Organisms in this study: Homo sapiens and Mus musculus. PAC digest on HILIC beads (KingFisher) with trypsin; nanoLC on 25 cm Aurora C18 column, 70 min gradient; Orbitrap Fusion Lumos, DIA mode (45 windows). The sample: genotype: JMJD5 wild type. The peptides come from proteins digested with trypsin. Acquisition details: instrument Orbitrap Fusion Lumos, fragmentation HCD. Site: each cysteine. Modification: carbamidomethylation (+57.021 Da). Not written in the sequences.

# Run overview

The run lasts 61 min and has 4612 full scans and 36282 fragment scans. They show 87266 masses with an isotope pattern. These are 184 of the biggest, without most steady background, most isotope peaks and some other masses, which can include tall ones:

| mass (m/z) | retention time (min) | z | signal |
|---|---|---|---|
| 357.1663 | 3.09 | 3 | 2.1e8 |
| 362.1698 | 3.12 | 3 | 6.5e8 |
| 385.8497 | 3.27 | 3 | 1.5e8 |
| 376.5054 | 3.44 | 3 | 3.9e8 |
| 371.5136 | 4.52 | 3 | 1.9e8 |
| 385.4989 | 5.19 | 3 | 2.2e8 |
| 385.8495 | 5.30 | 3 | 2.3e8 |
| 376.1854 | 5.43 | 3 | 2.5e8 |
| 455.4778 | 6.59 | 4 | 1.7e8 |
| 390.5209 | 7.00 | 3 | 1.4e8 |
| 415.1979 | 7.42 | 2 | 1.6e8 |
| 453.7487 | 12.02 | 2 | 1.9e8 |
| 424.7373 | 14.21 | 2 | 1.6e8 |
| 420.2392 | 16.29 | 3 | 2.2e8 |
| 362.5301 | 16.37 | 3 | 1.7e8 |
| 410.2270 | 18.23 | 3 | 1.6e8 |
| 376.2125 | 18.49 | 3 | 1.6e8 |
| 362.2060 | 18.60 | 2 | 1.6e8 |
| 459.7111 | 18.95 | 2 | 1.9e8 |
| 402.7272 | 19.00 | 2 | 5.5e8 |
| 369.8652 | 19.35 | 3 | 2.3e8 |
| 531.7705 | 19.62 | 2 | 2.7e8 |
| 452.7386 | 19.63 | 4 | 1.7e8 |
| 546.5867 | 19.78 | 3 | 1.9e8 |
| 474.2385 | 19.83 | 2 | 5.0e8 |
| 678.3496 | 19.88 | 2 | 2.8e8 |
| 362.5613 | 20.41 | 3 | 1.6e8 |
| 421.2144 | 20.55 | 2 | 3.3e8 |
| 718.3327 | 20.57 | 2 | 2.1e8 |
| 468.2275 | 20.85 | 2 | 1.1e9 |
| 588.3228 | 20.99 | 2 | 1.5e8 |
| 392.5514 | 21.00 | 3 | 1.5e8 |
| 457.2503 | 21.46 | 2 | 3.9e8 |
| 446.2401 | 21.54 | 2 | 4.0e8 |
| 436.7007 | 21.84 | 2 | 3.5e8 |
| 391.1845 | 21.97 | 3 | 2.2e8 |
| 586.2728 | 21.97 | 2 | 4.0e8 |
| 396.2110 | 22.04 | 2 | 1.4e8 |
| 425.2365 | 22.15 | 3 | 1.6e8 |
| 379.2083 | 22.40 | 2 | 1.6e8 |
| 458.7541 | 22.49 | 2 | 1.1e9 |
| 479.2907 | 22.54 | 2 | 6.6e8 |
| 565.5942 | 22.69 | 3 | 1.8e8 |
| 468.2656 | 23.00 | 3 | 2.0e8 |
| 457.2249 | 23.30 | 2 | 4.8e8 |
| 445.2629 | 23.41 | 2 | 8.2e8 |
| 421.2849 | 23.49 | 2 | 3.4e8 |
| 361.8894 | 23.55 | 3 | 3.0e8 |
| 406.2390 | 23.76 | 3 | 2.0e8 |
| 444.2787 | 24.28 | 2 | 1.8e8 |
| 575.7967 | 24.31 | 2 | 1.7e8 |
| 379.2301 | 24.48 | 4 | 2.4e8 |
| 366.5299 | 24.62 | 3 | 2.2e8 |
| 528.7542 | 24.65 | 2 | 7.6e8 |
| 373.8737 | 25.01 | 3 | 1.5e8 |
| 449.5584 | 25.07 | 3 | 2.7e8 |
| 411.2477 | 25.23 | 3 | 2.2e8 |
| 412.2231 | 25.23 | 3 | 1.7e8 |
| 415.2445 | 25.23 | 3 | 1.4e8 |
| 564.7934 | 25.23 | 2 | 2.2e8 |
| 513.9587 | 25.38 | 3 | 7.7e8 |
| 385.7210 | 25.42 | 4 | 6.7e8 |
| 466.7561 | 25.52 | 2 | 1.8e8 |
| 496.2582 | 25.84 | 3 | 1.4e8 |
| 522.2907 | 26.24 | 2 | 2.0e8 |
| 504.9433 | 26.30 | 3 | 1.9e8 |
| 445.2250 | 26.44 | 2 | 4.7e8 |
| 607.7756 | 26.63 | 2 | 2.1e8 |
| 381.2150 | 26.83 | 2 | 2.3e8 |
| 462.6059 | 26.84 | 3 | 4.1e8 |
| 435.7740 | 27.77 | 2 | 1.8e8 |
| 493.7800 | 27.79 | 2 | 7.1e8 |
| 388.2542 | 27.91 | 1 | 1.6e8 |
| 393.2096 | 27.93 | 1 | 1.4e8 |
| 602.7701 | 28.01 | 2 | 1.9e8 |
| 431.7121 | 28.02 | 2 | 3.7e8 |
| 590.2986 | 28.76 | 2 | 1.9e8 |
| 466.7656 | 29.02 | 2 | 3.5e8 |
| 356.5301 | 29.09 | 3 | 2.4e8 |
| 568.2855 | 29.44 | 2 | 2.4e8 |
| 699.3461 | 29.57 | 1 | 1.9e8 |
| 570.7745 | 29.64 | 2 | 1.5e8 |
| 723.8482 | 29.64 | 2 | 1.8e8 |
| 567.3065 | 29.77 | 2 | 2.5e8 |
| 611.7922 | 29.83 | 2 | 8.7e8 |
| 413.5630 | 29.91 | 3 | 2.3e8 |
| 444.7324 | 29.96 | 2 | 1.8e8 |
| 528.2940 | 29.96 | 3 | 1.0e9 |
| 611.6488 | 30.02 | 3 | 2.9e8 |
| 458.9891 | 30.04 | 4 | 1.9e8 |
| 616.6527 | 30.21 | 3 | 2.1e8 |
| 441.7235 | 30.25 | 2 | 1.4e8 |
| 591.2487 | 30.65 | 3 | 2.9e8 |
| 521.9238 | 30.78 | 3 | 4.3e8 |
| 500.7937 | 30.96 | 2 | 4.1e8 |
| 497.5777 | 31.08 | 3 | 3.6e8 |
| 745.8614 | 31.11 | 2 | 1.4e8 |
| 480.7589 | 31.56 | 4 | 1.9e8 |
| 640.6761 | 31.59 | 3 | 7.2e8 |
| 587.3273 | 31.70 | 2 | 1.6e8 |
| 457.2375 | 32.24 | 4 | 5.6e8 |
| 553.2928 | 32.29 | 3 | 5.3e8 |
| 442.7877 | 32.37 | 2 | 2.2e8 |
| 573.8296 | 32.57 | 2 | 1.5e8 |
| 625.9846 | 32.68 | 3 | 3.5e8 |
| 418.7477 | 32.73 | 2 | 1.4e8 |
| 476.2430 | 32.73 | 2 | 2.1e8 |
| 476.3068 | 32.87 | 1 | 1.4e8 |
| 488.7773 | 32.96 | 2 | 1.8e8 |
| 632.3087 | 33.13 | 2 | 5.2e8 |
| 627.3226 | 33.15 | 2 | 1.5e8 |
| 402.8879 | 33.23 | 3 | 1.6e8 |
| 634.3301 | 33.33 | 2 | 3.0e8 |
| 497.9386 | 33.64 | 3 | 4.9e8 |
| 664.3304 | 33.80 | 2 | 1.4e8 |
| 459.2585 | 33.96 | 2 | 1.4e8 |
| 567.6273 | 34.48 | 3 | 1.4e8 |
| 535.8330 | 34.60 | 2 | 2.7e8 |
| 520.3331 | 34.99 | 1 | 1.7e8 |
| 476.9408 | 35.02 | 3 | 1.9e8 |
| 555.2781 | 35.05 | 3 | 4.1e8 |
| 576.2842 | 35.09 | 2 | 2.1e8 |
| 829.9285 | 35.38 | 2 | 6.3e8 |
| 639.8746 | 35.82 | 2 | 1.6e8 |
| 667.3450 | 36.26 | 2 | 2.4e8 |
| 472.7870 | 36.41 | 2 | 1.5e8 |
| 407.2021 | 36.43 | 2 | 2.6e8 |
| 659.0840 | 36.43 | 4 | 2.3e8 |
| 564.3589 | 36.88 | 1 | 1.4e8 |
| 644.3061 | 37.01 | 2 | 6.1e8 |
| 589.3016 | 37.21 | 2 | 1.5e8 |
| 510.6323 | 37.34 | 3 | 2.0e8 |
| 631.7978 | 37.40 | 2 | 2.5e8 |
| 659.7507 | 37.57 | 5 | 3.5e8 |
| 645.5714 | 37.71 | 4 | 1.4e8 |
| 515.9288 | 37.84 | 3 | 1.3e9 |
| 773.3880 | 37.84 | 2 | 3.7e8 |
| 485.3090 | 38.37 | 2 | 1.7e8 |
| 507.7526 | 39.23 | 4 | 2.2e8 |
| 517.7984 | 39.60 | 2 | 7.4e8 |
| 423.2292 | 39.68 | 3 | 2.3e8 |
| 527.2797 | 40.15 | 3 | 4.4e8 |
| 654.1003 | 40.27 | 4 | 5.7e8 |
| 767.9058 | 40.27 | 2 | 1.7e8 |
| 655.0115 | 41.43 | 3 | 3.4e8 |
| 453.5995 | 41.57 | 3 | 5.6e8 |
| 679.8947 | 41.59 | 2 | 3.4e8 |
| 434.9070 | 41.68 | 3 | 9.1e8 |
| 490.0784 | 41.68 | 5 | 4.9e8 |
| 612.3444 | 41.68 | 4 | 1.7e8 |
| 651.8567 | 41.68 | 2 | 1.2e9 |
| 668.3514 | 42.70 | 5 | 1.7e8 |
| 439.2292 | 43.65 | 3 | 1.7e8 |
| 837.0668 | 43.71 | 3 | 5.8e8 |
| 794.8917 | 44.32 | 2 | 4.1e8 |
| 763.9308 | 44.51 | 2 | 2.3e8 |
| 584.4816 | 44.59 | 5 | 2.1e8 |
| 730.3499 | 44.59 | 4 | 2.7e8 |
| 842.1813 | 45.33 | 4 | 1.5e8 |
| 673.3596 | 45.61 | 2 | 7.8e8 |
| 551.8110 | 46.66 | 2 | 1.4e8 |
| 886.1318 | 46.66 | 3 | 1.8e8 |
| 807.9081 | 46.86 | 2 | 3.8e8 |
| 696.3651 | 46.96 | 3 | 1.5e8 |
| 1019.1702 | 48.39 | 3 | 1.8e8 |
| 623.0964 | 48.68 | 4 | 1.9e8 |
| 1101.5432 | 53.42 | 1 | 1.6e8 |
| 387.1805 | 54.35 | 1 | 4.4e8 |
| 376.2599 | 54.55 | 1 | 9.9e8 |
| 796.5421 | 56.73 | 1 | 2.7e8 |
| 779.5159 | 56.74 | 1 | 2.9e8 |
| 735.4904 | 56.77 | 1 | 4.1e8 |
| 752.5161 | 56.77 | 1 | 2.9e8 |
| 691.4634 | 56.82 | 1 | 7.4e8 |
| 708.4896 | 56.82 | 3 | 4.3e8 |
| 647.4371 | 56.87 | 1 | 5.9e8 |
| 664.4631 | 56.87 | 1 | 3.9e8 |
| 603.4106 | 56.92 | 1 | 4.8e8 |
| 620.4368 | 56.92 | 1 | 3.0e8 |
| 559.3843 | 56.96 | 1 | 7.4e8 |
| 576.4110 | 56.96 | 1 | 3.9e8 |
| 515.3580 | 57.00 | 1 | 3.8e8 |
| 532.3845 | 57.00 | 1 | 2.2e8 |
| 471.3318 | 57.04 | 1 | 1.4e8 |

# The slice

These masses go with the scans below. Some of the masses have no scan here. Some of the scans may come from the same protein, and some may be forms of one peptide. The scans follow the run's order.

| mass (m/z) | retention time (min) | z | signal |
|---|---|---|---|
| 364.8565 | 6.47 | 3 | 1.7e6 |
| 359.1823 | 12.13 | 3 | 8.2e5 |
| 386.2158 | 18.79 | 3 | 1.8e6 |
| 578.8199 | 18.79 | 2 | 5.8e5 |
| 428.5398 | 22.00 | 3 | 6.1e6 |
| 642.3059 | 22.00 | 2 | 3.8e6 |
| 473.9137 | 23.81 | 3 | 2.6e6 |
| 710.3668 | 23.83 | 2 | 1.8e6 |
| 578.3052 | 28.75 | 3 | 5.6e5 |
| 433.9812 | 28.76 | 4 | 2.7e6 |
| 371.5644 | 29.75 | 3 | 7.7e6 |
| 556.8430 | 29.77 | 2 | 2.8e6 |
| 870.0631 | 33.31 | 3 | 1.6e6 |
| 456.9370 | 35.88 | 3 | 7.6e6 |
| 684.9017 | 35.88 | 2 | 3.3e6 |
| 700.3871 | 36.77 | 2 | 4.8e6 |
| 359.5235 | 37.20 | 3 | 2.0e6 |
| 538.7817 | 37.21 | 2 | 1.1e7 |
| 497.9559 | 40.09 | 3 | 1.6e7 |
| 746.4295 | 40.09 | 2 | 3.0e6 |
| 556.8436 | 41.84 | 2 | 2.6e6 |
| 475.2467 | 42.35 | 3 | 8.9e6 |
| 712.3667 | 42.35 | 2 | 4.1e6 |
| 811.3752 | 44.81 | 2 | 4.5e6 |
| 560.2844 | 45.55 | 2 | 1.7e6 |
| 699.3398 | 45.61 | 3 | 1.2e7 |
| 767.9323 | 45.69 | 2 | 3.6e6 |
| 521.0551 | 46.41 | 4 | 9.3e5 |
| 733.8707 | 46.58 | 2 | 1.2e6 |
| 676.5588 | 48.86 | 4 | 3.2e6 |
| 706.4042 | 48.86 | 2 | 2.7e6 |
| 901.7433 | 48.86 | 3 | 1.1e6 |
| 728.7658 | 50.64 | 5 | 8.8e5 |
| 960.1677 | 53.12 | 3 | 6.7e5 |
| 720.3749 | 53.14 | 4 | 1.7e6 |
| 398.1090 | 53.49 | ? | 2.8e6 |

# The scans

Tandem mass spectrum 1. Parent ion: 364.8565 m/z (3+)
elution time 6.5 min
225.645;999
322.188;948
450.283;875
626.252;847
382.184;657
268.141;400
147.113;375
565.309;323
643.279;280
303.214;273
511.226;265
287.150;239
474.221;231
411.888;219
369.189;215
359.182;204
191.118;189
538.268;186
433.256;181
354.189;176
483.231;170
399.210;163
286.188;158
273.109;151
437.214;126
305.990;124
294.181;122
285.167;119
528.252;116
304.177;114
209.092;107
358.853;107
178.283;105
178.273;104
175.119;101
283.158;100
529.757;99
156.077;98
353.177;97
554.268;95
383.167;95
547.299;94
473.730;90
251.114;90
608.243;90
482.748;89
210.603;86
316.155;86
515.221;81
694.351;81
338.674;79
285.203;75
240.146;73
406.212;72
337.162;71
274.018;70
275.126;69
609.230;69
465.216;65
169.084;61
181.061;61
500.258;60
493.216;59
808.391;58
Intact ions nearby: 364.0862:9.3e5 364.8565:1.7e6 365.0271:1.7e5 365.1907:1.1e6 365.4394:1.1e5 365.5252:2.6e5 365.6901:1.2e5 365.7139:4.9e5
Explained peaks: 147.113 y1, 225.645 y3 2+, 268.141 b2-NH3, 283.158 y4 2+, 285.167 b2, 285.203 y2-H2O, 286.188 y2-NH3, 303.214 y2, 304.177 internal-FR, 338.674 y5-H2O 2+, 358.853 prec-H2O 3+, 359.182 prec-NH3 3+, 382.184 b3-NH3, 399.210 b3, 433.256 y3-NH3, 450.283 y3, 465.216 b7-NH3 2+, 473.730 b7 2+, 482.748 y7 2+, 500.258 a4, 511.226 b4-NH3, 515.221 internal-RNED, 528.252 b4, 547.299 y4-H2O, 565.309 y4, 626.252 b5-NH3, 643.279 b5, 694.351 y5, 808.391 y6
First choice: QRNEDFRK (99%)

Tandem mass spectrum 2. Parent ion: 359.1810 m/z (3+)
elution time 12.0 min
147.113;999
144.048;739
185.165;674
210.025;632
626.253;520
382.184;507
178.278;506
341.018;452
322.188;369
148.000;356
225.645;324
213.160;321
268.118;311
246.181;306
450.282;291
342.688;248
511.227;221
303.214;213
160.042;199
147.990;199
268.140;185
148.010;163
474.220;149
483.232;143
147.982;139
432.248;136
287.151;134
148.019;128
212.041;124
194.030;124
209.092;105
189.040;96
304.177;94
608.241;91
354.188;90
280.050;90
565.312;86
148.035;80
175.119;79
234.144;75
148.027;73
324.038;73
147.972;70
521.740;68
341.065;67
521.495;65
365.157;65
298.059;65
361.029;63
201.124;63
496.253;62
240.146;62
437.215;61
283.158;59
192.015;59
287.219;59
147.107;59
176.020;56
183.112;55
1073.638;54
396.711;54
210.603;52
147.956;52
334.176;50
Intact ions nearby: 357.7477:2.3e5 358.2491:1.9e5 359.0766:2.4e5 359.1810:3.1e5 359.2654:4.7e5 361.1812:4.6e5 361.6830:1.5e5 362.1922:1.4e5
Compared with scan 1, this peptide measures about 17.03 Da lighter. Shared peaks include scan 1's y1, y2, y3, y3 2+, y4 and y4 2+. Shifted by that mass: scan 1's b2 to 268.140, b3 to 382.184, b4 to 511.227, b5 to 626.253.
Explained peaks: 147.113 y1, 225.645 y3 2+, 240.146 a2, 268.140 b2, 283.158 y4 2+, 303.214 y2, 354.188 a3, 365.157 b3-NH3, 382.184 b3, 450.282 y3, 483.232 a4, 511.227 b4, 565.312 y4, 608.241 b5-H2O, 626.253 b5
First choice: [-17.0265]-QRNEDFRK (99%)

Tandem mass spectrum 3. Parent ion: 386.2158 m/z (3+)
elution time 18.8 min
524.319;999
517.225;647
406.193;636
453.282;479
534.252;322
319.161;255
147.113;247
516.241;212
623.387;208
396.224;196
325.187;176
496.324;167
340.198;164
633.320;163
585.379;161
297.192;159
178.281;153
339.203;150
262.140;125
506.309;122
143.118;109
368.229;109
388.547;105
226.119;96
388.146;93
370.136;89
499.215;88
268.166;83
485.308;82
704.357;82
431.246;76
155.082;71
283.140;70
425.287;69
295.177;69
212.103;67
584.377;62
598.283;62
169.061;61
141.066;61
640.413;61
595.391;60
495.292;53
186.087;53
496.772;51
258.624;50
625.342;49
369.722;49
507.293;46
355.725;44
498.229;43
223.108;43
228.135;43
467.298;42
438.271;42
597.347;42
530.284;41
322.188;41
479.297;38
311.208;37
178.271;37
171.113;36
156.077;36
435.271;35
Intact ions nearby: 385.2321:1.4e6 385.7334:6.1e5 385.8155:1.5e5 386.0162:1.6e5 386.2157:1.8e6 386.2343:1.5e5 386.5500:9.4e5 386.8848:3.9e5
Explained peaks: 143.118 internal-GL-CO, 147.113 y1, 155.082 internal-GP, 171.113 internal-GL, 212.103 internal-GPG, 228.135 internal-VQ, 258.624 y5-H2O 2+, 262.140 y2, 268.166 internal-PGL, 319.161 y3, 322.188 b4-H2O, 325.187 internal-GPGL, 339.203 internal-PGLA, 340.198 b4, 388.146 internal-QSGD, 406.193 y4, 425.287 a5, 435.271 b5-H2O, 438.271 internal-PGLAV, 453.282 b5, 496.324 a6, 506.309 b6-H2O, 507.293 b6-NH3, 516.241 y5-H2O, 517.225 y5-NH3, 524.319 b6, 534.252 y5, 595.391 a7, 623.387 b7, 633.320 y6, 704.357 y7
First choice: KGPGLAVQSGDK (99%)

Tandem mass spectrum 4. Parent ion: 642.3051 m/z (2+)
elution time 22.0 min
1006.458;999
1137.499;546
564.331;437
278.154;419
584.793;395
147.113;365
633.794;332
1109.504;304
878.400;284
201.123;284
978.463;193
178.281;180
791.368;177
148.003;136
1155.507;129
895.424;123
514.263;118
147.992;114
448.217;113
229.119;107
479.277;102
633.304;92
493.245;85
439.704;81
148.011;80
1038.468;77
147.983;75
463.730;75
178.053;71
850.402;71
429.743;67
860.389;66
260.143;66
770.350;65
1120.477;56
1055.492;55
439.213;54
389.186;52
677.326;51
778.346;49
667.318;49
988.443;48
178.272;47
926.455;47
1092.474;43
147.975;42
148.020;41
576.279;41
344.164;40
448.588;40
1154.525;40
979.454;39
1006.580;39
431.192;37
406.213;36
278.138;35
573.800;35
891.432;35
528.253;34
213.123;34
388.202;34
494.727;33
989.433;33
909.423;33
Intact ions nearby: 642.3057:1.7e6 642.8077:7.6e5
Explained peaks: 147.113 y1, 201.123 a2, 229.119 b2, 260.143 y2-H2O, 278.154 y2, 388.202 y3-H2O, 389.186 y3-NH3, 406.213 y3, 431.192 b7-NH3 2+, 439.704 b7 2+, 463.730 y7 2+, 493.245 y4, 494.727 b8-H2O 2+, 514.263 b4, 528.253 y8 2+, 576.279 y9-NH3 2+, 584.793 y9 2+, 633.304 prec-H2O 2+, 633.794 prec-NH3 2+, 677.326 b5, 770.350 y6, 791.368 b6, 850.402 a7, 860.389 b7-H2O, 878.400 b7, 909.423 y7-NH3, 926.455 y7, 978.463 a8, 988.443 b8-H2O, 989.433 b8-NH3, 1006.458 b8, 1038.468 y8-NH3, 1055.492 y8, 1109.504 a9, 1120.477 b9-NH3, 1137.499 b9
First choice: DLERYNSQMK (99%)

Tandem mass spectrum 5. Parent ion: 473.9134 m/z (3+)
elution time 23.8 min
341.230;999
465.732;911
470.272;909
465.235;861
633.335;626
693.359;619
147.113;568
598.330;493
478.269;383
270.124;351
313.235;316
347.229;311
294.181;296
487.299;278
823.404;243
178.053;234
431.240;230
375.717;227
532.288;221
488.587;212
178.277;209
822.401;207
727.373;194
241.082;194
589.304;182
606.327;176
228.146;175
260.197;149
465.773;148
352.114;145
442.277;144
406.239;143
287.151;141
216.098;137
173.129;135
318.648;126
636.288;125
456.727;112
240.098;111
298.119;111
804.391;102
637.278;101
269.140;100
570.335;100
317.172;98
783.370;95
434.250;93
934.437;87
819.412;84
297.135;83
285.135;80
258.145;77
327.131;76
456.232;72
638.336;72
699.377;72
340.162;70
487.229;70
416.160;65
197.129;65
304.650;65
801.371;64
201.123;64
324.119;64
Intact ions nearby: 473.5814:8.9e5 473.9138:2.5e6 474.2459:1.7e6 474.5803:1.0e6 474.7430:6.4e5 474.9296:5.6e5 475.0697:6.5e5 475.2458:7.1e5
Explained peaks: 147.113 y1, 173.129 internal-SL-CO, 201.123 internal-SL, 216.098 internal-SQ, 228.146 b2, 260.197 y2, 313.235 a3, 341.230 b3, 347.229 y3, 442.277 a4, 470.272 b4, 478.269 y4, 570.335 a5, 589.304 y5-NH3, 598.330 b5, 606.327 y5, 693.359 y6, 699.377 a6, 727.373 b6, 804.391 y7-H2O, 822.401 y7
First choice: RAIEQESQMSLK (99%)

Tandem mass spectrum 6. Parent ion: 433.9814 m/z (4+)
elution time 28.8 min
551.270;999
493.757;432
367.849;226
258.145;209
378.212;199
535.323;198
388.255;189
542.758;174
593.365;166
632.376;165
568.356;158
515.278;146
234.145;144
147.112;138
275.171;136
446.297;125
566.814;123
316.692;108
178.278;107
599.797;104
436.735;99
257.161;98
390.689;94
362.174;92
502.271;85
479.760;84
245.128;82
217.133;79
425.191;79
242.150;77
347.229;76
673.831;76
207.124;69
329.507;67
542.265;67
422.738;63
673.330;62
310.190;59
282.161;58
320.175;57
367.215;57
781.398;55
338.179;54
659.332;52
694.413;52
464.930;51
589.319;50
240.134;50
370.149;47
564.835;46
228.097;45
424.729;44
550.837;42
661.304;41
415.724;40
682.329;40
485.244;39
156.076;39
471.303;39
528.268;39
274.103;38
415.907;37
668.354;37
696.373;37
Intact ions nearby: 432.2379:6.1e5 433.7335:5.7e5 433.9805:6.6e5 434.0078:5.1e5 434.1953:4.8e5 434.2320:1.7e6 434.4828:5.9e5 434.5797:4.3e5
Explained peaks: 147.112 y1, 217.133 internal-PF-CO, 242.150 internal-IQ, 245.128 internal-PF, 257.161 y2-H2O, 258.145 y2-NH3, 275.171 y2, 316.692 y5 2+, 329.507 b8 3+, 367.849 b9 3+, 388.255 y3, 436.735 b7 2+, 485.244 b8-NH3 2+, 493.757 b8 2+, 535.323 y4, 542.265 b9-H2O 2+, 542.758 b9-NH3 2+, 551.270 b9 2+, 599.797 b10 2+, 632.376 y5, 673.330 b11 2+, 673.831 b11 2+ 13C
First choice: RFHGRAFNDPFIQK (99%)

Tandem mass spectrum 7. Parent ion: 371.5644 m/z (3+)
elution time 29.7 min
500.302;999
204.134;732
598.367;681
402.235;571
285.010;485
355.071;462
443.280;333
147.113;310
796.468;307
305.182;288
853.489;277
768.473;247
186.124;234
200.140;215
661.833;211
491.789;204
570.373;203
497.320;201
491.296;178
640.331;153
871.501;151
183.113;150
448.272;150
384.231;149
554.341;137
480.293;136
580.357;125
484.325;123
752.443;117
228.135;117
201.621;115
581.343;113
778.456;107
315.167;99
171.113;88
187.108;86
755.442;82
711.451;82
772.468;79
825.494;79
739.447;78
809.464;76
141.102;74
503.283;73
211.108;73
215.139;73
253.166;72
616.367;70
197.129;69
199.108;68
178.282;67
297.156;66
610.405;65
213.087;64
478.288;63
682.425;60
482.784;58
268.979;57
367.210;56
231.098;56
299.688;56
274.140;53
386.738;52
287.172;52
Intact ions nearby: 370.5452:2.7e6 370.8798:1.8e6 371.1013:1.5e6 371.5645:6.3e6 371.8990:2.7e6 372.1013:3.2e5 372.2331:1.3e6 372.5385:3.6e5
Explained peaks: 147.113 y1, 171.113 internal-TP-CO, 186.124 y2-H2O, 187.108 y2-NH3, 197.129 internal-LT-H2O, 199.108 internal-TP, 200.140 a2, 201.621 y4 2+, 204.134 y2, 211.108 b2-NH3, 215.139 internal-LT, 228.135 b2, 287.172 y3-H2O, 305.182 y3, 386.738 y7 2+, 402.235 y4, 443.280 y8 2+, 480.293 b4-NH3, 484.325 internal-IRLT, 491.296 y9-H2O 2+, 491.789 y9-NH3 2+, 497.320 b4, 500.302 y9 2+, 503.283 y5, 610.405 b5, 616.367 y6, 711.451 b6, 755.442 y7-NH3, 772.468 y7
First choice: INIRLTPTGK (99%)

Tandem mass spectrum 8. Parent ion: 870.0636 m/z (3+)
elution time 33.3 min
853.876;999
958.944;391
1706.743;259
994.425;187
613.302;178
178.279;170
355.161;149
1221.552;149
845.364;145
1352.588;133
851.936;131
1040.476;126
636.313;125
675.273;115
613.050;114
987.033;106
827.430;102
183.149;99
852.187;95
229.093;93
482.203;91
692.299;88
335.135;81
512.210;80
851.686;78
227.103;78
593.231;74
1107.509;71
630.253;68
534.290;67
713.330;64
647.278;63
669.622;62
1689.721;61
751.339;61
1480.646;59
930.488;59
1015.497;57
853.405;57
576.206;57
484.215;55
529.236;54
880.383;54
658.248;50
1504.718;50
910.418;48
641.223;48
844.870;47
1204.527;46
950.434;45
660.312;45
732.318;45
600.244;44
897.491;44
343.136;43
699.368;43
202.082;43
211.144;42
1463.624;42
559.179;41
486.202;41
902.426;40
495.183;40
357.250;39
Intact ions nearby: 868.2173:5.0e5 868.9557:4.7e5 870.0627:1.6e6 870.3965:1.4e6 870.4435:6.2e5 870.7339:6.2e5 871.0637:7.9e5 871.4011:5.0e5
Explained peaks: 183.149 internal-PI-CO, 202.082 internal-SN, 211.144 internal-PI, 227.103 internal-PE, 229.093 internal-NN, 343.136 internal-NNN, 355.161 internal-PEQ, 486.202 internal-PEQM, 512.210 b5-NH3, 529.236 b5, 600.244 internal-PEQMN, 636.313 y5, 675.273 b6-NH3, 692.299 b6, 713.330 internal-PEQMNL, 732.318 y12-NH3 2+, 751.339 y6, 844.870 y14-H2O 2+, 845.364 y14-NH3 2+, 853.876 y14 2+, 880.383 y7, 910.418 y15 2+, 950.434 y16-NH3 2+, 958.944 y16 2+, 994.425 y8, 1040.476 y17 2+, 1107.509 y9, 1204.527 y10-NH3, 1221.552 y10, 1352.588 y11, 1463.624 y12-NH3, 1480.646 y12, 1689.721 y14-NH3, 1706.743 y14
First choice: VSNNNYPIPEQMNLNEDSCNKK (99%)

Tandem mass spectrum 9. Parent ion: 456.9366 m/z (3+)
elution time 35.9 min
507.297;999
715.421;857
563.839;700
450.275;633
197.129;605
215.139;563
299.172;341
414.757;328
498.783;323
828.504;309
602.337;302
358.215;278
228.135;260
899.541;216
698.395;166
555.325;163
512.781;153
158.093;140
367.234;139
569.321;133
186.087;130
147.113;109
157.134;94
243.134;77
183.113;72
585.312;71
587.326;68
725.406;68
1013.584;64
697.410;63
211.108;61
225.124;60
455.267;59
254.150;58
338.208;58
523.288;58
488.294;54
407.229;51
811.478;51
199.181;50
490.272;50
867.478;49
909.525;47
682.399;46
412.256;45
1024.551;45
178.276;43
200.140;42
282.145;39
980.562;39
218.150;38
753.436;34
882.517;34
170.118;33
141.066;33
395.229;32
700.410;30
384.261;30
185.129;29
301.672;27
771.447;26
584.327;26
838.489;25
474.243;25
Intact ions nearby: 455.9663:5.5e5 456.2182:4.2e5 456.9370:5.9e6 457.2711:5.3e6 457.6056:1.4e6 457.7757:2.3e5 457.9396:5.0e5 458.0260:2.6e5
Explained peaks: 147.113 y1, 157.134 internal-AI-CO, 158.093 internal-NA-CO, 185.129 internal-AI, 186.087 internal-NA, 200.140 y2-H2O, 215.139 a2, 218.150 y2, 225.124 b2-H2O, 228.135 internal-LN, 243.134 b2, 299.172 internal-LNA, 301.672 y5 2+, 338.208 b3-H2O, 358.215 y6 2+, 412.256 internal-ILNA, 414.757 y7 2+, 450.275 y8 2+, 488.294 y4, 498.783 y9-NH3 2+, 507.297 y9 2+, 523.288 b5-H2O, 555.325 y10-NH3 2+, 563.839 y10 2+, 585.312 y5-NH3, 602.337 y5, 698.395 y6-NH3, 715.421 y6, 811.478 y7-NH3, 828.504 y7, 882.517 y8-NH3, 899.541 y8, 1013.584 y9
First choice: EILNAILNRNAK (99%)

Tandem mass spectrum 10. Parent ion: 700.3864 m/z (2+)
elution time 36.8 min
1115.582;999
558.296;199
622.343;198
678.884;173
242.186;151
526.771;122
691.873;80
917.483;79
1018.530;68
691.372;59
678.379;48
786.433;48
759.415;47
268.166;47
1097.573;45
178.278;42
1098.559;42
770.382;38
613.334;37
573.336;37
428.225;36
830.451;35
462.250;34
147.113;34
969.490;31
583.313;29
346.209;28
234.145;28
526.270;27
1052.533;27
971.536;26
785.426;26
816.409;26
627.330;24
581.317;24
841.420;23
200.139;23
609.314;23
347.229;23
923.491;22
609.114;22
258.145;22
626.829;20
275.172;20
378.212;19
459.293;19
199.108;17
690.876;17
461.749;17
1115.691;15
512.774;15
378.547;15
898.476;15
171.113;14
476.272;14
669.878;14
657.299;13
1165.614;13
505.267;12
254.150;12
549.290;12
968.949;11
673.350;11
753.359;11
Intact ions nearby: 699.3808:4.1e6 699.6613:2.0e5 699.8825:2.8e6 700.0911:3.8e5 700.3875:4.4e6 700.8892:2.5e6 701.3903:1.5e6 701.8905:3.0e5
Explained peaks: 147.113 y1, 171.113 internal-PT-CO, 199.108 internal-PT, 258.145 y2-NH3, 268.166 b2-NH3, 275.172 y2, 346.209 y3, 459.293 y4, 549.290 y10-H2O 2+, 558.296 y10 2+, 573.336 y5, 613.334 y11-H2O 2+, 622.343 y11 2+, 627.330 b11 2+, 657.299 internal-PTSAWN, 691.873 prec-NH3 2+, 759.415 y6, 830.451 y7, 917.483 y8, 1018.530 y9, 1097.573 y10-H2O, 1098.559 y10-NH3, 1115.582 y10
First choice: [+43.0058]-IKPTSAWNLAQK (90%)

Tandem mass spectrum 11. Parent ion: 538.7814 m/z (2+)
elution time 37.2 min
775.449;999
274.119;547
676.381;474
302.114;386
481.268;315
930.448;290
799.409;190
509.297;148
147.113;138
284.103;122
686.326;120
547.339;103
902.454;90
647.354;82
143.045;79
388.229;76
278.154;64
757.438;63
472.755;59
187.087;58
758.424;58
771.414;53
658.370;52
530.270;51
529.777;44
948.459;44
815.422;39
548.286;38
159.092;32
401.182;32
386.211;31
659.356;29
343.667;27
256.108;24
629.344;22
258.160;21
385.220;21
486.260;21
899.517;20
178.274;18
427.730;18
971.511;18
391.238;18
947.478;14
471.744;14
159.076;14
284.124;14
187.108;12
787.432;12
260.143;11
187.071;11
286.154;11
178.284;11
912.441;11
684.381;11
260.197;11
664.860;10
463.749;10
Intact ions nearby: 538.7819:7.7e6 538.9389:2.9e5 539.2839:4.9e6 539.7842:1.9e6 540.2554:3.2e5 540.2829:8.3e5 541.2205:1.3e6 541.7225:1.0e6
Explained peaks: 147.113 y1, 159.092 Imm-W, 258.160 internal-WV-CO, 260.143 y2-H2O, 274.119 a2, 278.154 y2, 284.103 b2-H2O, 286.154 internal-WV, 302.114 b2, 343.667 b5 2+, 385.220 internal-VER, 388.229 y6 2+, 391.238 y3, 401.182 b3, 472.755 y7-NH3 2+, 481.268 y7 2+, 529.777 prec-H2O 2+, 530.270 prec-NH3 2+, 547.339 y4, 658.370 y5-H2O, 659.356 y5-NH3, 676.381 y5, 686.326 b5, 757.438 y6-H2O, 758.424 y6-NH3, 771.414 a6, 775.449 y6, 799.409 b6, 902.454 a7, 912.441 b7-H2O, 930.448 b7
First choice: DWVERLMK (99%)

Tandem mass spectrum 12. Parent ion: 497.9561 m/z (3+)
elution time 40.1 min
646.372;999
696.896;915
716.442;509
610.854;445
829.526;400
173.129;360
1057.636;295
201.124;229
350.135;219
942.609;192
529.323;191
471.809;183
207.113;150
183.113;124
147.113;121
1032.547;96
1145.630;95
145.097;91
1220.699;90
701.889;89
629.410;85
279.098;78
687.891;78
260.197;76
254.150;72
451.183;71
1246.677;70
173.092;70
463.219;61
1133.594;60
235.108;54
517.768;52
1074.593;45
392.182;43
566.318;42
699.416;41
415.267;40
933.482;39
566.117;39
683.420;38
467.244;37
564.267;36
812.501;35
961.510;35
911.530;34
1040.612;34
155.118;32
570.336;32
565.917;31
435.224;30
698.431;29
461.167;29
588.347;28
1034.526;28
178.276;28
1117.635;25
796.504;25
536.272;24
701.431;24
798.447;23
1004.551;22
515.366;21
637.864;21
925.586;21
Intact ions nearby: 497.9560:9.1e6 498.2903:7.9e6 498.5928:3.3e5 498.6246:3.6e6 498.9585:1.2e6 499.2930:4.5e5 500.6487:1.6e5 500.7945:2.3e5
Explained peaks: 145.097 internal-TA-CO, 147.113 y1, 173.092 internal-TA, 173.129 a2, 183.113 b2-H2O, 201.124 b2, 207.113 internal-AY-CO, 235.108 internal-AY, 254.150 b3-H2O, 260.197 y2, 279.098 internal-YD, 350.135 internal-AYD, 392.182 internal-YDL, 415.267 y7 2+, 435.224 b4, 451.183 internal-TAYD, 463.219 internal-AYDL, 471.809 y8 2+, 515.366 y4, 529.323 y9 2+, 610.854 y10 2+, 629.410 y5, 637.864 y11-NH3 2+, 646.372 y11 2+, 687.891 y12-H2O 2+, 696.896 y12 2+, 698.431 y6-H2O, 699.416 y6-NH3, 716.442 y6, 812.501 y7-NH3, 829.526 y7, 925.586 y8-NH3, 942.609 y8, 1040.612 y9-NH3, 1057.636 y9, 1133.594 b10, 1220.699 y10
First choice: VTAYDLLSNRVIK (99%)

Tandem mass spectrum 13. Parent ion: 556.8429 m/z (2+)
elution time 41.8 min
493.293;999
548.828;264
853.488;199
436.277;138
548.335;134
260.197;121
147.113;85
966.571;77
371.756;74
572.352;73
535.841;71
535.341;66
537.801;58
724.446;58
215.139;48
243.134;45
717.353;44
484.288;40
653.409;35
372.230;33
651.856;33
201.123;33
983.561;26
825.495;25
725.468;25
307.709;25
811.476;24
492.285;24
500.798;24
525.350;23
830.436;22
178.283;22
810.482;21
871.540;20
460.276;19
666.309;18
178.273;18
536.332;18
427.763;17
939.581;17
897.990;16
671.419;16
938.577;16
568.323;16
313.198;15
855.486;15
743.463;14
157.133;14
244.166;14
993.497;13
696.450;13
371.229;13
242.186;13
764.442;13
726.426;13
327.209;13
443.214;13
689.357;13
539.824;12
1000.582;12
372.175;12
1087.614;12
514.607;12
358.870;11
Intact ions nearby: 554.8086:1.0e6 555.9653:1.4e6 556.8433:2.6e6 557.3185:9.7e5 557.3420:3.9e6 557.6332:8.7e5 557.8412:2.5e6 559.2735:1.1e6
Explained peaks: 147.113 y1, 242.186 y2-H2O, 260.197 y2, 313.198 b2, 327.209 b5 2+, 371.229 y3-H2O, 460.276 y4, 525.350 b4, 548.335 prec-NH3 2+, 653.409 b5, 696.450 a6, 724.446 b6, 825.495 a7, 853.488 b7, 938.577 y8-H2O, 939.581 y8-H2O 13C, 966.571 b8
First choice: [+43.0058]-LRVLQAELK (75%); else something unlisted (25%)

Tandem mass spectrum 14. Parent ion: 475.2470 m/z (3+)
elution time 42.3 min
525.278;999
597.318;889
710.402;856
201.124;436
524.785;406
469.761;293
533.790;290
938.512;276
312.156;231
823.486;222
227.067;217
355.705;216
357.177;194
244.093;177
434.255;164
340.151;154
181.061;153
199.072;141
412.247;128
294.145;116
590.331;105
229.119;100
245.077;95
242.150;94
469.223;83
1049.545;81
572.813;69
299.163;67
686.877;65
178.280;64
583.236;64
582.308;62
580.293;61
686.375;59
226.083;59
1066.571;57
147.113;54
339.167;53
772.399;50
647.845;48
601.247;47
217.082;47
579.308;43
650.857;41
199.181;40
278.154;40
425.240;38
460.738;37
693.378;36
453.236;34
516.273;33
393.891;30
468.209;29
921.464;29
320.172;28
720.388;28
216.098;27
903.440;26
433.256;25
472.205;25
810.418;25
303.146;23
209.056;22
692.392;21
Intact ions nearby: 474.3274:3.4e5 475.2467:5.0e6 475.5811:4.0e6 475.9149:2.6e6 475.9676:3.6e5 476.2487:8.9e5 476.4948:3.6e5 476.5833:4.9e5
Explained peaks: 147.113 y1, 201.124 internal-DI-CO, 216.098 internal-QD-CO, 217.082 a2, 227.067 b2-H2O, 229.119 internal-DI, 242.150 internal-IQ, 244.093 internal-QD, 245.077 b2, 278.154 y2, 299.163 y4 2+, 320.172 internal-YR, 340.151 b3-H2O, 355.705 y5 2+, 357.177 internal-DIQ, 393.891 y9 3+, 412.247 y6 2+, 433.256 internal-IYR, 434.255 y3, 468.209 b4-H2O, 469.761 y7 2+, 472.205 internal-DIQD, 524.785 y8-H2O 2+, 525.278 y8-NH3 2+, 533.790 y8 2+, 579.308 y4-H2O, 580.293 y4-NH3, 583.236 b5-H2O, 590.331 y9 2+, 597.318 y4, 601.247 b5, 647.845 y10 2+, 693.378 y5-NH3, 710.402 y5, 823.486 y6, 938.512 y7, 1049.545 y8-NH3, 1066.571 y8
First choice: EDIQDIIYRMK (99%)

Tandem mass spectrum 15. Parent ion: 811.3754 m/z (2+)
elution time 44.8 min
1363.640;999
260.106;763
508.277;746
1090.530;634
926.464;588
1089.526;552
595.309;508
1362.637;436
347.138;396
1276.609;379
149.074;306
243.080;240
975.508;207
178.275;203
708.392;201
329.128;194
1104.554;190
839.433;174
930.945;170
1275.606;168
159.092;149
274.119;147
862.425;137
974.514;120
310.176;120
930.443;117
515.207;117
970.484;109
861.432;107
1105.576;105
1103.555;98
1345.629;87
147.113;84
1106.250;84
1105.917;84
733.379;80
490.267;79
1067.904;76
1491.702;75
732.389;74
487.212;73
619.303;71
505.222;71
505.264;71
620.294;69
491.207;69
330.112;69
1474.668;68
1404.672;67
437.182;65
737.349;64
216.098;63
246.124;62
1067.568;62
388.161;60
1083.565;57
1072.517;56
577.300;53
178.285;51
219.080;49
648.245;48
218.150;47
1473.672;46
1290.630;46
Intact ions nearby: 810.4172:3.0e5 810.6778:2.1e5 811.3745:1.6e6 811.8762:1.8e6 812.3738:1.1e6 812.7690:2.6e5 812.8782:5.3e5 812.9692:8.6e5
Explained peaks: 147.113 y1, 159.092 Imm-W, 216.098 internal-QS, 219.080 internal-SM, 243.080 b2-NH3, 246.124 internal-SW-CO, 260.106 b2, 274.119 internal-SW, 310.176 y2, 329.128 b3-H2O, 330.112 b3-NH3, 347.138 b3, 437.182 internal-SWY, 490.267 y4-H2O, 508.277 y4, 515.207 b4-H2O, 577.300 y5-H2O, 595.309 y5, 708.392 y6, 839.433 y7, 926.464 y8, 1089.526 y9, 1090.530 y9 13C, 1275.606 y10, 1362.637 y11, 1473.672 y12-NH3, 1474.668 y12-NH3 13C
First choice: MQSWYSMLSPTYK (99%)

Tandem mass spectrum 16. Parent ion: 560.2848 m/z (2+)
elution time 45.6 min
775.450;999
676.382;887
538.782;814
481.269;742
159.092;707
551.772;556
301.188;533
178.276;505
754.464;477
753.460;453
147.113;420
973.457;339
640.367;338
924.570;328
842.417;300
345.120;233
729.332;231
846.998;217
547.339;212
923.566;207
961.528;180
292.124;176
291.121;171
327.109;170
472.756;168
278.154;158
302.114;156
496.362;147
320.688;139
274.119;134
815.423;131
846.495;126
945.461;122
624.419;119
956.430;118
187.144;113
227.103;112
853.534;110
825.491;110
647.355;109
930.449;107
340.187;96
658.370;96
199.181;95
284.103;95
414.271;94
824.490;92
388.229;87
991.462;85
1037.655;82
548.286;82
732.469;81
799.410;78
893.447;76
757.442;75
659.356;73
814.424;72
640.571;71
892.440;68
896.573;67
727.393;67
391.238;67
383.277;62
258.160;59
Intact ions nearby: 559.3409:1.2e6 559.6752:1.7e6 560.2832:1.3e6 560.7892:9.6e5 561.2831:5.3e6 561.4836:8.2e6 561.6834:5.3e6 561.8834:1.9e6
Relative to scan 11, this peptide measures about 43.01 Da heavier. Shared peaks include scan 11's y1, y2, y3, y4, y5, y6, y6 2+ and y7 2+. Shifted by that mass: that scan's b2 to 345.120, b5 to 729.332, b6 to 842.417, b7 to 973.457.
Explained peaks: 147.113 y1, 159.092 Imm-W, 278.154 y2, 327.109 b2-H2O, 345.120 b2, 388.229 y6 2+, 391.238 y3, 472.756 y7-NH3 2+, 481.269 y7 2+, 547.339 y4, 551.772 prec-NH3 2+, 658.370 y5-H2O, 659.356 y5-NH3, 676.382 y5, 729.332 b5, 757.442 y6-H2O, 775.450 y6, 814.424 a6, 842.417 b6, 945.461 a7, 956.430 b7-NH3, 961.528 y7, 973.457 b7
First choice: [+43.0058]-DWVERLMK (85%); else something unlisted (15%)

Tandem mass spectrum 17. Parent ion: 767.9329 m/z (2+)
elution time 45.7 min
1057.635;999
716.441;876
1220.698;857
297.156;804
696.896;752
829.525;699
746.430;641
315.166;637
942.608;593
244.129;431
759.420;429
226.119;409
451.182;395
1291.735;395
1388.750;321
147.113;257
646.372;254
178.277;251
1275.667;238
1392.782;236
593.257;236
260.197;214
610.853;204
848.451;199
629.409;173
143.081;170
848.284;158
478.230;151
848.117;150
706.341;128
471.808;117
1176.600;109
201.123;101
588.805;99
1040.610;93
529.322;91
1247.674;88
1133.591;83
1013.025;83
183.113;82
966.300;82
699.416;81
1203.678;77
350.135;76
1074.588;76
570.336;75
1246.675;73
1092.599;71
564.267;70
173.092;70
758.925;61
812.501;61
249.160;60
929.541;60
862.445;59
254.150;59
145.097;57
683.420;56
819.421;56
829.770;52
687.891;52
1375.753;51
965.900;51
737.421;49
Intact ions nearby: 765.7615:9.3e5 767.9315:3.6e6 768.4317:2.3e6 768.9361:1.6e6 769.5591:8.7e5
Against scan 12, the neutral mass is about 43.00 Da heavier. Recurring here: scan 12's y8, y8 2+, y9, y9 2+, y10, y10 2+, y11 2+ and y12 2+. Moved by the same mass: that scan's b2 to 244.129, b4 to 478.230, b10 to 1176.600.
Explained peaks: 143.081 b1, 145.097 internal-TA-CO, 147.113 y1, 173.092 internal-TA, 183.113 internal-LS-H2O, 201.123 internal-LS, 226.119 b2-H2O, 244.129 b2, 260.197 y2, 297.156 b3-H2O, 315.166 b3, 350.135 internal-AYD, 451.182 internal-TAYD, 471.808 y8 2+, 478.230 b4, 529.322 y9 2+, 588.805 b10 2+, 593.257 b5, 610.853 y10 2+, 629.409 y5, 646.372 y11 2+, 687.891 y12-H2O 2+, 696.896 y12 2+, 699.416 y6-NH3, 706.341 b6, 716.441 y6, 758.925 prec-H2O 2+, 759.420 prec-NH3 2+, 812.501 y7-NH3, 819.421 b7, 829.525 y7, 942.608 y8, 1040.610 y9-NH3, 1057.635 y9, 1176.600 b10, 1203.678 y10-NH3, 1220.698 y10, 1247.674 a11, 1275.667 b11, 1291.735 y11, 1375.753 y12-NH3, 1388.750 b12, 1392.782 y12
First choice: [+43.0058]-VTAYDLLSNRVIK (90%)

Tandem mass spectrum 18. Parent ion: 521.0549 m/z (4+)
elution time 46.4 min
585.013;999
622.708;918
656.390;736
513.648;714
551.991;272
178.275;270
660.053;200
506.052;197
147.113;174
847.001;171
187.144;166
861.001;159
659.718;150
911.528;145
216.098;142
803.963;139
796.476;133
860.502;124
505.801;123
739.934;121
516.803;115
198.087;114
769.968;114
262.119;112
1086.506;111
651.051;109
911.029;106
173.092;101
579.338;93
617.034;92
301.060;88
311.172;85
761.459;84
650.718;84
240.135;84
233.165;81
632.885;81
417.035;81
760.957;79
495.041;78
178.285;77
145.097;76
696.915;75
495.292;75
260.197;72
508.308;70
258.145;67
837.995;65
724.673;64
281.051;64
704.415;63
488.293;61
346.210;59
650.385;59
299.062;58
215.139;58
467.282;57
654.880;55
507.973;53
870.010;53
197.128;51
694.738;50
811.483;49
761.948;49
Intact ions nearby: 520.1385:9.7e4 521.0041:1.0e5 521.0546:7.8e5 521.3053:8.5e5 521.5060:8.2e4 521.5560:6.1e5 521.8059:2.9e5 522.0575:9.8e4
Explained peaks: 147.113 y1, 187.144 internal-TL-CO, 197.128 internal-TL-H2O, 198.087 b2-H2O, 215.139 internal-TL, 216.098 b2, 258.145 y2-NH3, 311.172 b3-H2O, 346.210 y3, 467.282 y16 4+, 513.648 y13 3+, 516.803 prec-NH3 4+, 551.991 y14 3+, 579.338 b15 3+, 585.013 y15 3+, 622.708 y16 3+, 656.390 y17 3+, 760.957 y13-H2O 2+, 761.459 y13-NH3 2+, 769.968 y13 2+
First choice: [+43.0058]-ATLVDHGIRRLTFLVAQK (35%); else something unlisted (65%)

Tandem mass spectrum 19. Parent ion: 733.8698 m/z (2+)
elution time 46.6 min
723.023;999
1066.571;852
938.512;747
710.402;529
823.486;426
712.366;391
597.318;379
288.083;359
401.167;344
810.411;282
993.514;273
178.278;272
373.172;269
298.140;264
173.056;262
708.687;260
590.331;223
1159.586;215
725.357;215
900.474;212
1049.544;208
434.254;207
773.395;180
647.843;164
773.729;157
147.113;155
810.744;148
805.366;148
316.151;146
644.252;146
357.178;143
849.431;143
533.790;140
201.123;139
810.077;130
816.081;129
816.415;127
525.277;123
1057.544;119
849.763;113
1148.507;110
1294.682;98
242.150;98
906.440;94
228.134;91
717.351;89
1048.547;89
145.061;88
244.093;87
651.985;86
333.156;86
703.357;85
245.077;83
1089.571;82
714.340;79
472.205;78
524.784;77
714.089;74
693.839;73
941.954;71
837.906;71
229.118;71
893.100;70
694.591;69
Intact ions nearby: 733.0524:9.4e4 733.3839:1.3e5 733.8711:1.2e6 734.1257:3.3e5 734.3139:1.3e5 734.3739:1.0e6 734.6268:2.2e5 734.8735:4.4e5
Compared with scan 14, the neutral mass is about 43.01 Da heavier. Recurring here: that scan's y4, y5, y6, y7, y8, y8 2+, y9 2+ and y10 2+. Shifted by that mass: that scan's b2 to 288.083, b5 to 644.252.
Explained peaks: 145.061 a1, 147.113 y1, 173.056 b1, 201.123 internal-DI-CO, 229.118 internal-DI, 242.150 internal-IQ, 244.093 internal-QD, 288.083 b2, 357.178 internal-DIQ, 373.172 a3, 401.167 b3, 434.254 y3, 472.205 internal-DIQD, 524.784 y8-H2O 2+, 525.277 y8-NH3 2+, 533.790 y8 2+, 590.331 y9 2+, 597.318 y4, 644.252 b5, 647.843 y10 2+, 710.402 y5, 725.357 prec-NH3 2+, 823.486 y6, 938.512 y7, 1049.544 y8-NH3, 1066.571 y8, 1294.682 y10
First choice: [+43.0058]-EDIQDIIYRMK (90%)

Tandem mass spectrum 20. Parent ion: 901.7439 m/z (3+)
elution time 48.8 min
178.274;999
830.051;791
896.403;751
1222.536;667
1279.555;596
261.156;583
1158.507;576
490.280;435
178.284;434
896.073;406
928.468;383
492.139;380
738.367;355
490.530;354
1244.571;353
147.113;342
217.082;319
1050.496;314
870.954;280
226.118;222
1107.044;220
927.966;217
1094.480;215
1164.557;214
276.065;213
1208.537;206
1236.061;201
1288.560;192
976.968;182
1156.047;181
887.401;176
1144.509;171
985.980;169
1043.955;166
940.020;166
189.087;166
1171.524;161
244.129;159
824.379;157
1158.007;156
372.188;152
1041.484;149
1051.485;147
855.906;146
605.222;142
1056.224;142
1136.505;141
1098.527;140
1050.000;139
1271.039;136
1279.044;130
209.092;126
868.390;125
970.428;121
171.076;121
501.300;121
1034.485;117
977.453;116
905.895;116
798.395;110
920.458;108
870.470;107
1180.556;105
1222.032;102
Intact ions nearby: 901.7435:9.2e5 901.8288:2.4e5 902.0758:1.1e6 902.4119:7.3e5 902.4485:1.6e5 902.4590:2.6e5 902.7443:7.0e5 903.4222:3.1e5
Explained peaks: 147.113 y1, 189.087 a2, 217.082 b2, 244.129 y2-NH3, 261.156 y2, 372.188 y3-NH3, 492.139 b4, 605.222 b5, 896.073 prec-NH3 3+, 896.403 prec-NH3 3+ 13C, 927.966 y15 2+, 928.468 y15 2+ 13C, 976.968 y16-NH3 2+, 1041.484 y17-NH3 2+, 1050.000 y17 2+, 1050.496 y17 2+ 13C, 1158.007 b19 2+, 1222.032 b20 2+, 1279.044 b21 2+
First choice: TDCDIEDDRLAAMFREFTQQNK (90%)

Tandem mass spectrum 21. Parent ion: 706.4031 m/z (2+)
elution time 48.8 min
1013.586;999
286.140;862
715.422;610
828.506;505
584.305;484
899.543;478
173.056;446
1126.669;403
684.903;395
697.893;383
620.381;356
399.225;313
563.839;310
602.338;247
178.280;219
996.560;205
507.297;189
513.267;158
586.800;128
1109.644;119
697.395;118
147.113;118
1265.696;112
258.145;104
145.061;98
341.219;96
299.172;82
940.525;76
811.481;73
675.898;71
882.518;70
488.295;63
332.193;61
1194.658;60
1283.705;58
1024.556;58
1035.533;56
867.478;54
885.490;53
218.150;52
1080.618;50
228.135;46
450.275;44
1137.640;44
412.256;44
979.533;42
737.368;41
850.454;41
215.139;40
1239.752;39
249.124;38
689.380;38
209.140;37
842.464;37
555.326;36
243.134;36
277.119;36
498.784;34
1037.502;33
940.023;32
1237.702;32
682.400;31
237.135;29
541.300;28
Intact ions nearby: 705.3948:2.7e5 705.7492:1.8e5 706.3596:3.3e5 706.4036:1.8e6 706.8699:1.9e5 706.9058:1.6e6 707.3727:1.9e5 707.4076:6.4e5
Against scan 9, the neutral mass is about 43.00 Da heavier. The peaks in common include that scan's y5, y6, y7, y8, y8 2+, y9, y9 2+ and y10 2+. Shifted by that mass: scan 9's b2 to 286.140.
Explained peaks: 145.061 a1, 147.113 y1, 173.056 b1, 218.150 y2, 228.135 internal-LN, 258.145 a2, 286.140 b2, 299.172 internal-LNA, 332.193 y3, 341.219 internal-ILN, 399.225 b3, 412.256 internal-ILNA, 450.275 y8 2+, 488.295 y4, 498.784 y9-NH3 2+, 507.297 y9 2+, 513.267 b4, 555.326 y10-NH3 2+, 563.839 y10 2+, 584.305 b5, 602.338 y5, 620.381 y11 2+, 697.395 b6, 697.893 prec-NH3 2+, 715.422 y6, 811.481 y7-NH3, 828.506 y7, 882.518 y8-NH3, 899.543 y8, 996.560 y9-NH3, 1013.586 y9, 1080.618 b9, 1109.644 y10-NH3, 1126.669 y10, 1194.658 b10, 1237.702 a11, 1239.752 y11, 1265.696 b11
First choice: [+43.0058]-EILNAILNRNAK (90%)

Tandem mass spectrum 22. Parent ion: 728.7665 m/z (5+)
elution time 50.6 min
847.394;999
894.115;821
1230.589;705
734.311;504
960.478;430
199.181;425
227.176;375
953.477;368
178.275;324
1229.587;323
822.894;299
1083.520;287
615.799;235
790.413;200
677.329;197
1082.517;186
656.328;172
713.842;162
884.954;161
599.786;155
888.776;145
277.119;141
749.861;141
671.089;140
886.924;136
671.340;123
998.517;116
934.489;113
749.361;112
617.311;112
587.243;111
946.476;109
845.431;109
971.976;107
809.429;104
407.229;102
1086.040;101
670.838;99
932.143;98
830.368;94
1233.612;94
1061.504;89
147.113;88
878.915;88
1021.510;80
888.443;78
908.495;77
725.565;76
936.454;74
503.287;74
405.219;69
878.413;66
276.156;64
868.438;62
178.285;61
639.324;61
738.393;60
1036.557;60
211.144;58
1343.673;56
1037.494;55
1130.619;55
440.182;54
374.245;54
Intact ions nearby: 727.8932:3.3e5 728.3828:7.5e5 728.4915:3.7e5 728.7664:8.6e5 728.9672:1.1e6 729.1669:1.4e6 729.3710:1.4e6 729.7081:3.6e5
Explained peaks: 147.113 y1, 199.181 internal-LI-CO, 211.144 internal-IP, 227.176 internal-LI, 276.156 y2, 277.119 internal-EF, 374.245 internal-FLI, 503.287 internal-EFLI, 587.243 b4, 599.786 y10 2+, 639.324 internal-PIYHQ, 656.328 y11 2+, 713.842 y12 2+, 734.311 b5, 738.393 internal-PIYHQV, 749.361 y13 2+, 749.861 y13 2+ 13C, 822.894 y14 2+, 830.368 b6-NH3, 845.431 y7, 847.394 b6, 878.413 y15-NH3 2+, 878.915 y15-NH3 2+ 13C, 884.954 b14 2+, 886.924 y15 2+, 894.115 y23 3+, 934.489 b15 2+, 936.454 y16 2+, 946.476 y8, 960.478 b7, 971.976 y17 2+, 998.517 b16 2+, 1021.510 y18 2+, 1061.504 y9
First choice: [+43.0058]-EREEFLIPIYHQVAVQFADLHDTPGRMQEK (50%); else something unlisted (50%)

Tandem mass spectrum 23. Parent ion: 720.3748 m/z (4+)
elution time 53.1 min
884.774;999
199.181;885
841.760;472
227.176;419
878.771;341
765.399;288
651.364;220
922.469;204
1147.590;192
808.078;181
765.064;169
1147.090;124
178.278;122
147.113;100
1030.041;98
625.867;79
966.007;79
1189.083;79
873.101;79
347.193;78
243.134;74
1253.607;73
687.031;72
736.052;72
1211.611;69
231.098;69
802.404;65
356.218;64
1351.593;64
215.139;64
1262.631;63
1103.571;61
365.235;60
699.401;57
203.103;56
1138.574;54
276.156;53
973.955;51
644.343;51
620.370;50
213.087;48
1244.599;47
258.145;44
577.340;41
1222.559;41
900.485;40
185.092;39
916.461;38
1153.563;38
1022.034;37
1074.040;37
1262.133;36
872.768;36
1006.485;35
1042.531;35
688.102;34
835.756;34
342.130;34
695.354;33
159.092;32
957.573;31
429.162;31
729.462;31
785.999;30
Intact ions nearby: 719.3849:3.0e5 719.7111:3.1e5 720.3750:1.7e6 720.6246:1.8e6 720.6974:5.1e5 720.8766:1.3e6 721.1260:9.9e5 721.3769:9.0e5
Explained peaks: 147.113 y1, 159.092 Imm-W, 199.181 a2, 203.103 internal-ET-CO, 213.087 internal-ET-H2O, 215.139 internal-LE-CO, 227.176 b2, 231.098 internal-ET, 243.134 internal-LE, 258.145 y2-H2O, 276.156 y2, 347.193 y3, 356.218 b3, 365.235 y6 2+, 644.343 y16 3+, 651.364 y11 2+, 687.031 y17 3+, 729.462 y6, 736.052 y18 3+, 765.064 y19 3+, 765.399 y19 3+ 13C, 802.404 b7-H2O, 808.078 y20 3+, 841.760 y21 3+, 884.774 y22 3+, 900.485 y15 2+, 922.469 y23 3+, 957.573 y8, 966.007 y16 2+, 1030.041 y17 2+, 1103.571 y18 2+, 1138.574 y19-NH3 2+, 1147.090 y19 2+, 1147.590 y19 2+ 13C, 1153.563 b19 2+, 1211.611 y20 2+, 1262.133 y21 2+, 1262.631 y21 2+ 13C
First choice: LLETESFQMNRIDTGWLDRLIAEK (99%)

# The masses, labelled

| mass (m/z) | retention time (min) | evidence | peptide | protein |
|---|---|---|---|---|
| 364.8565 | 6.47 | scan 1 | QRNEDFRK | GRAMD1A (or a close relative) |
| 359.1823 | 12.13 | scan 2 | [-17.0265]-QRNEDFRK | GRAMD1A (or a close relative) |
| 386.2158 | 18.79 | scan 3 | KGPGLAVQSGDK | RBM14 |
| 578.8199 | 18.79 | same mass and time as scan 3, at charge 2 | KGPGLAVQSGDK | RBM14 |
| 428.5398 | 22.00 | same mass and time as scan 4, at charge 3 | DLERYNSQMK | PMS1 |
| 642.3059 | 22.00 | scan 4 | DLERYNSQMK | PMS1 |
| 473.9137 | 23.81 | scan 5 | RAIEQESQMSLK | PMS1 |
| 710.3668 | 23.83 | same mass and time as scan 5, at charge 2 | RAIEQESQMSLK | PMS1 |
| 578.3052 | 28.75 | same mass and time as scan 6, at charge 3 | RFHGRAFNDPFIQK | HSPH1 |
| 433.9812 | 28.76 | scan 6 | RFHGRAFNDPFIQK | HSPH1 |
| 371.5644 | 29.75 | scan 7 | INIRLTPTGK | ACACA |
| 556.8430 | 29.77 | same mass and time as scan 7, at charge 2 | INIRLTPTGK | ACACA |
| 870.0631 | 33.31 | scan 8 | VSNNNYPIPEQMNLNEDSCNKK | PMS1 |
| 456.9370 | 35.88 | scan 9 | EILNAILNRNAK | PMS1 |
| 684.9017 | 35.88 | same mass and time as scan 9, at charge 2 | EILNAILNRNAK | PMS1 |
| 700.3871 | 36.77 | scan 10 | [+43.0058]-IKPTSAWNLAQK | PMS1 |
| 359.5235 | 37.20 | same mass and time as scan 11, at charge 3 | DWVERLMK | ACACA |
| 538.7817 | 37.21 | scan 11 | DWVERLMK | ACACA |
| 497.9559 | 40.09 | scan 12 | VTAYDLLSNRVIK | PMS1 |
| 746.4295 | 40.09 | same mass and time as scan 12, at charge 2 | VTAYDLLSNRVIK | PMS1 |
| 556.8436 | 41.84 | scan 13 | [+43.0058]-LRVLQAELK (uncertain) | ACACA, if the peptide is right |
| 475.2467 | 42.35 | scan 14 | EDIQDIIYRMK | PMS1 |
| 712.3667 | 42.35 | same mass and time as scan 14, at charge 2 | EDIQDIIYRMK | PMS1 |
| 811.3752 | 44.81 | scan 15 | MQSWYSMLSPTYK | GRAMD1A |
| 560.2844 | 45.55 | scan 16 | [+43.0058]-DWVERLMK | ACACA |
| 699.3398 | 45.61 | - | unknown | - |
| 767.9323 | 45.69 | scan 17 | [+43.0058]-VTAYDLLSNRVIK | PMS1 |
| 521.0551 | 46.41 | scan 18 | [+43.0058]-ATLVDHGIRRLTFLVAQK (only a guess) | ACACA, if the peptide is right |
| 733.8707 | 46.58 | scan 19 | [+43.0058]-EDIQDIIYRMK | PMS1 |
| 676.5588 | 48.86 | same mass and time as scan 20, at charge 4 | TDCDIEDDRLAAMFREFTQQNK | ACACA |
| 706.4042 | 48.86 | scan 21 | [+43.0058]-EILNAILNRNAK | PMS1 |
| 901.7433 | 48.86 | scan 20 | TDCDIEDDRLAAMFREFTQQNK | ACACA |
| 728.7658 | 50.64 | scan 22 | [+43.0058]-EREEFLIPIYHQVAVQFADLHDTPGRMQEK (only a guess) | ACACA, if the peptide is right |
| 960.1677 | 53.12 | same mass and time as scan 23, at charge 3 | LLETESFQMNRIDTGWLDRLIAEK | ACACA |
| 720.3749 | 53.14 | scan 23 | LLETESFQMNRIDTGWLDRLIAEK | ACACA |
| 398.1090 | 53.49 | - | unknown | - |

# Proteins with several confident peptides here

- Scans 1, 2 and 15: 2 peptides of Protein Aster-A (GRAMD1A, Q96CP6). These scans cover residues 75-95 of its 724 residues. 1 of the peptides could also come from a close relative.
- Scans 4, 5, 8, 9, 10, 12, 14, 17, 19 and 21: 7 peptides of PMS1 protein homolog 1 (PMS1, P54277). These scans cover residues 528-549, 560-572, 627-648, 654-665, 852-863 and 895-905 of its 932 residues.
- Scans 7, 11, 16, 20 and 23: 4 peptides of Acetyl-CoA carboxylase 1 (ACACA, Q13085). These scans cover residues 597-620, 880-887, 1295-1316 and 1515-1524 of its 2346 residues. Scans 13, 18 and 22 may belong here too.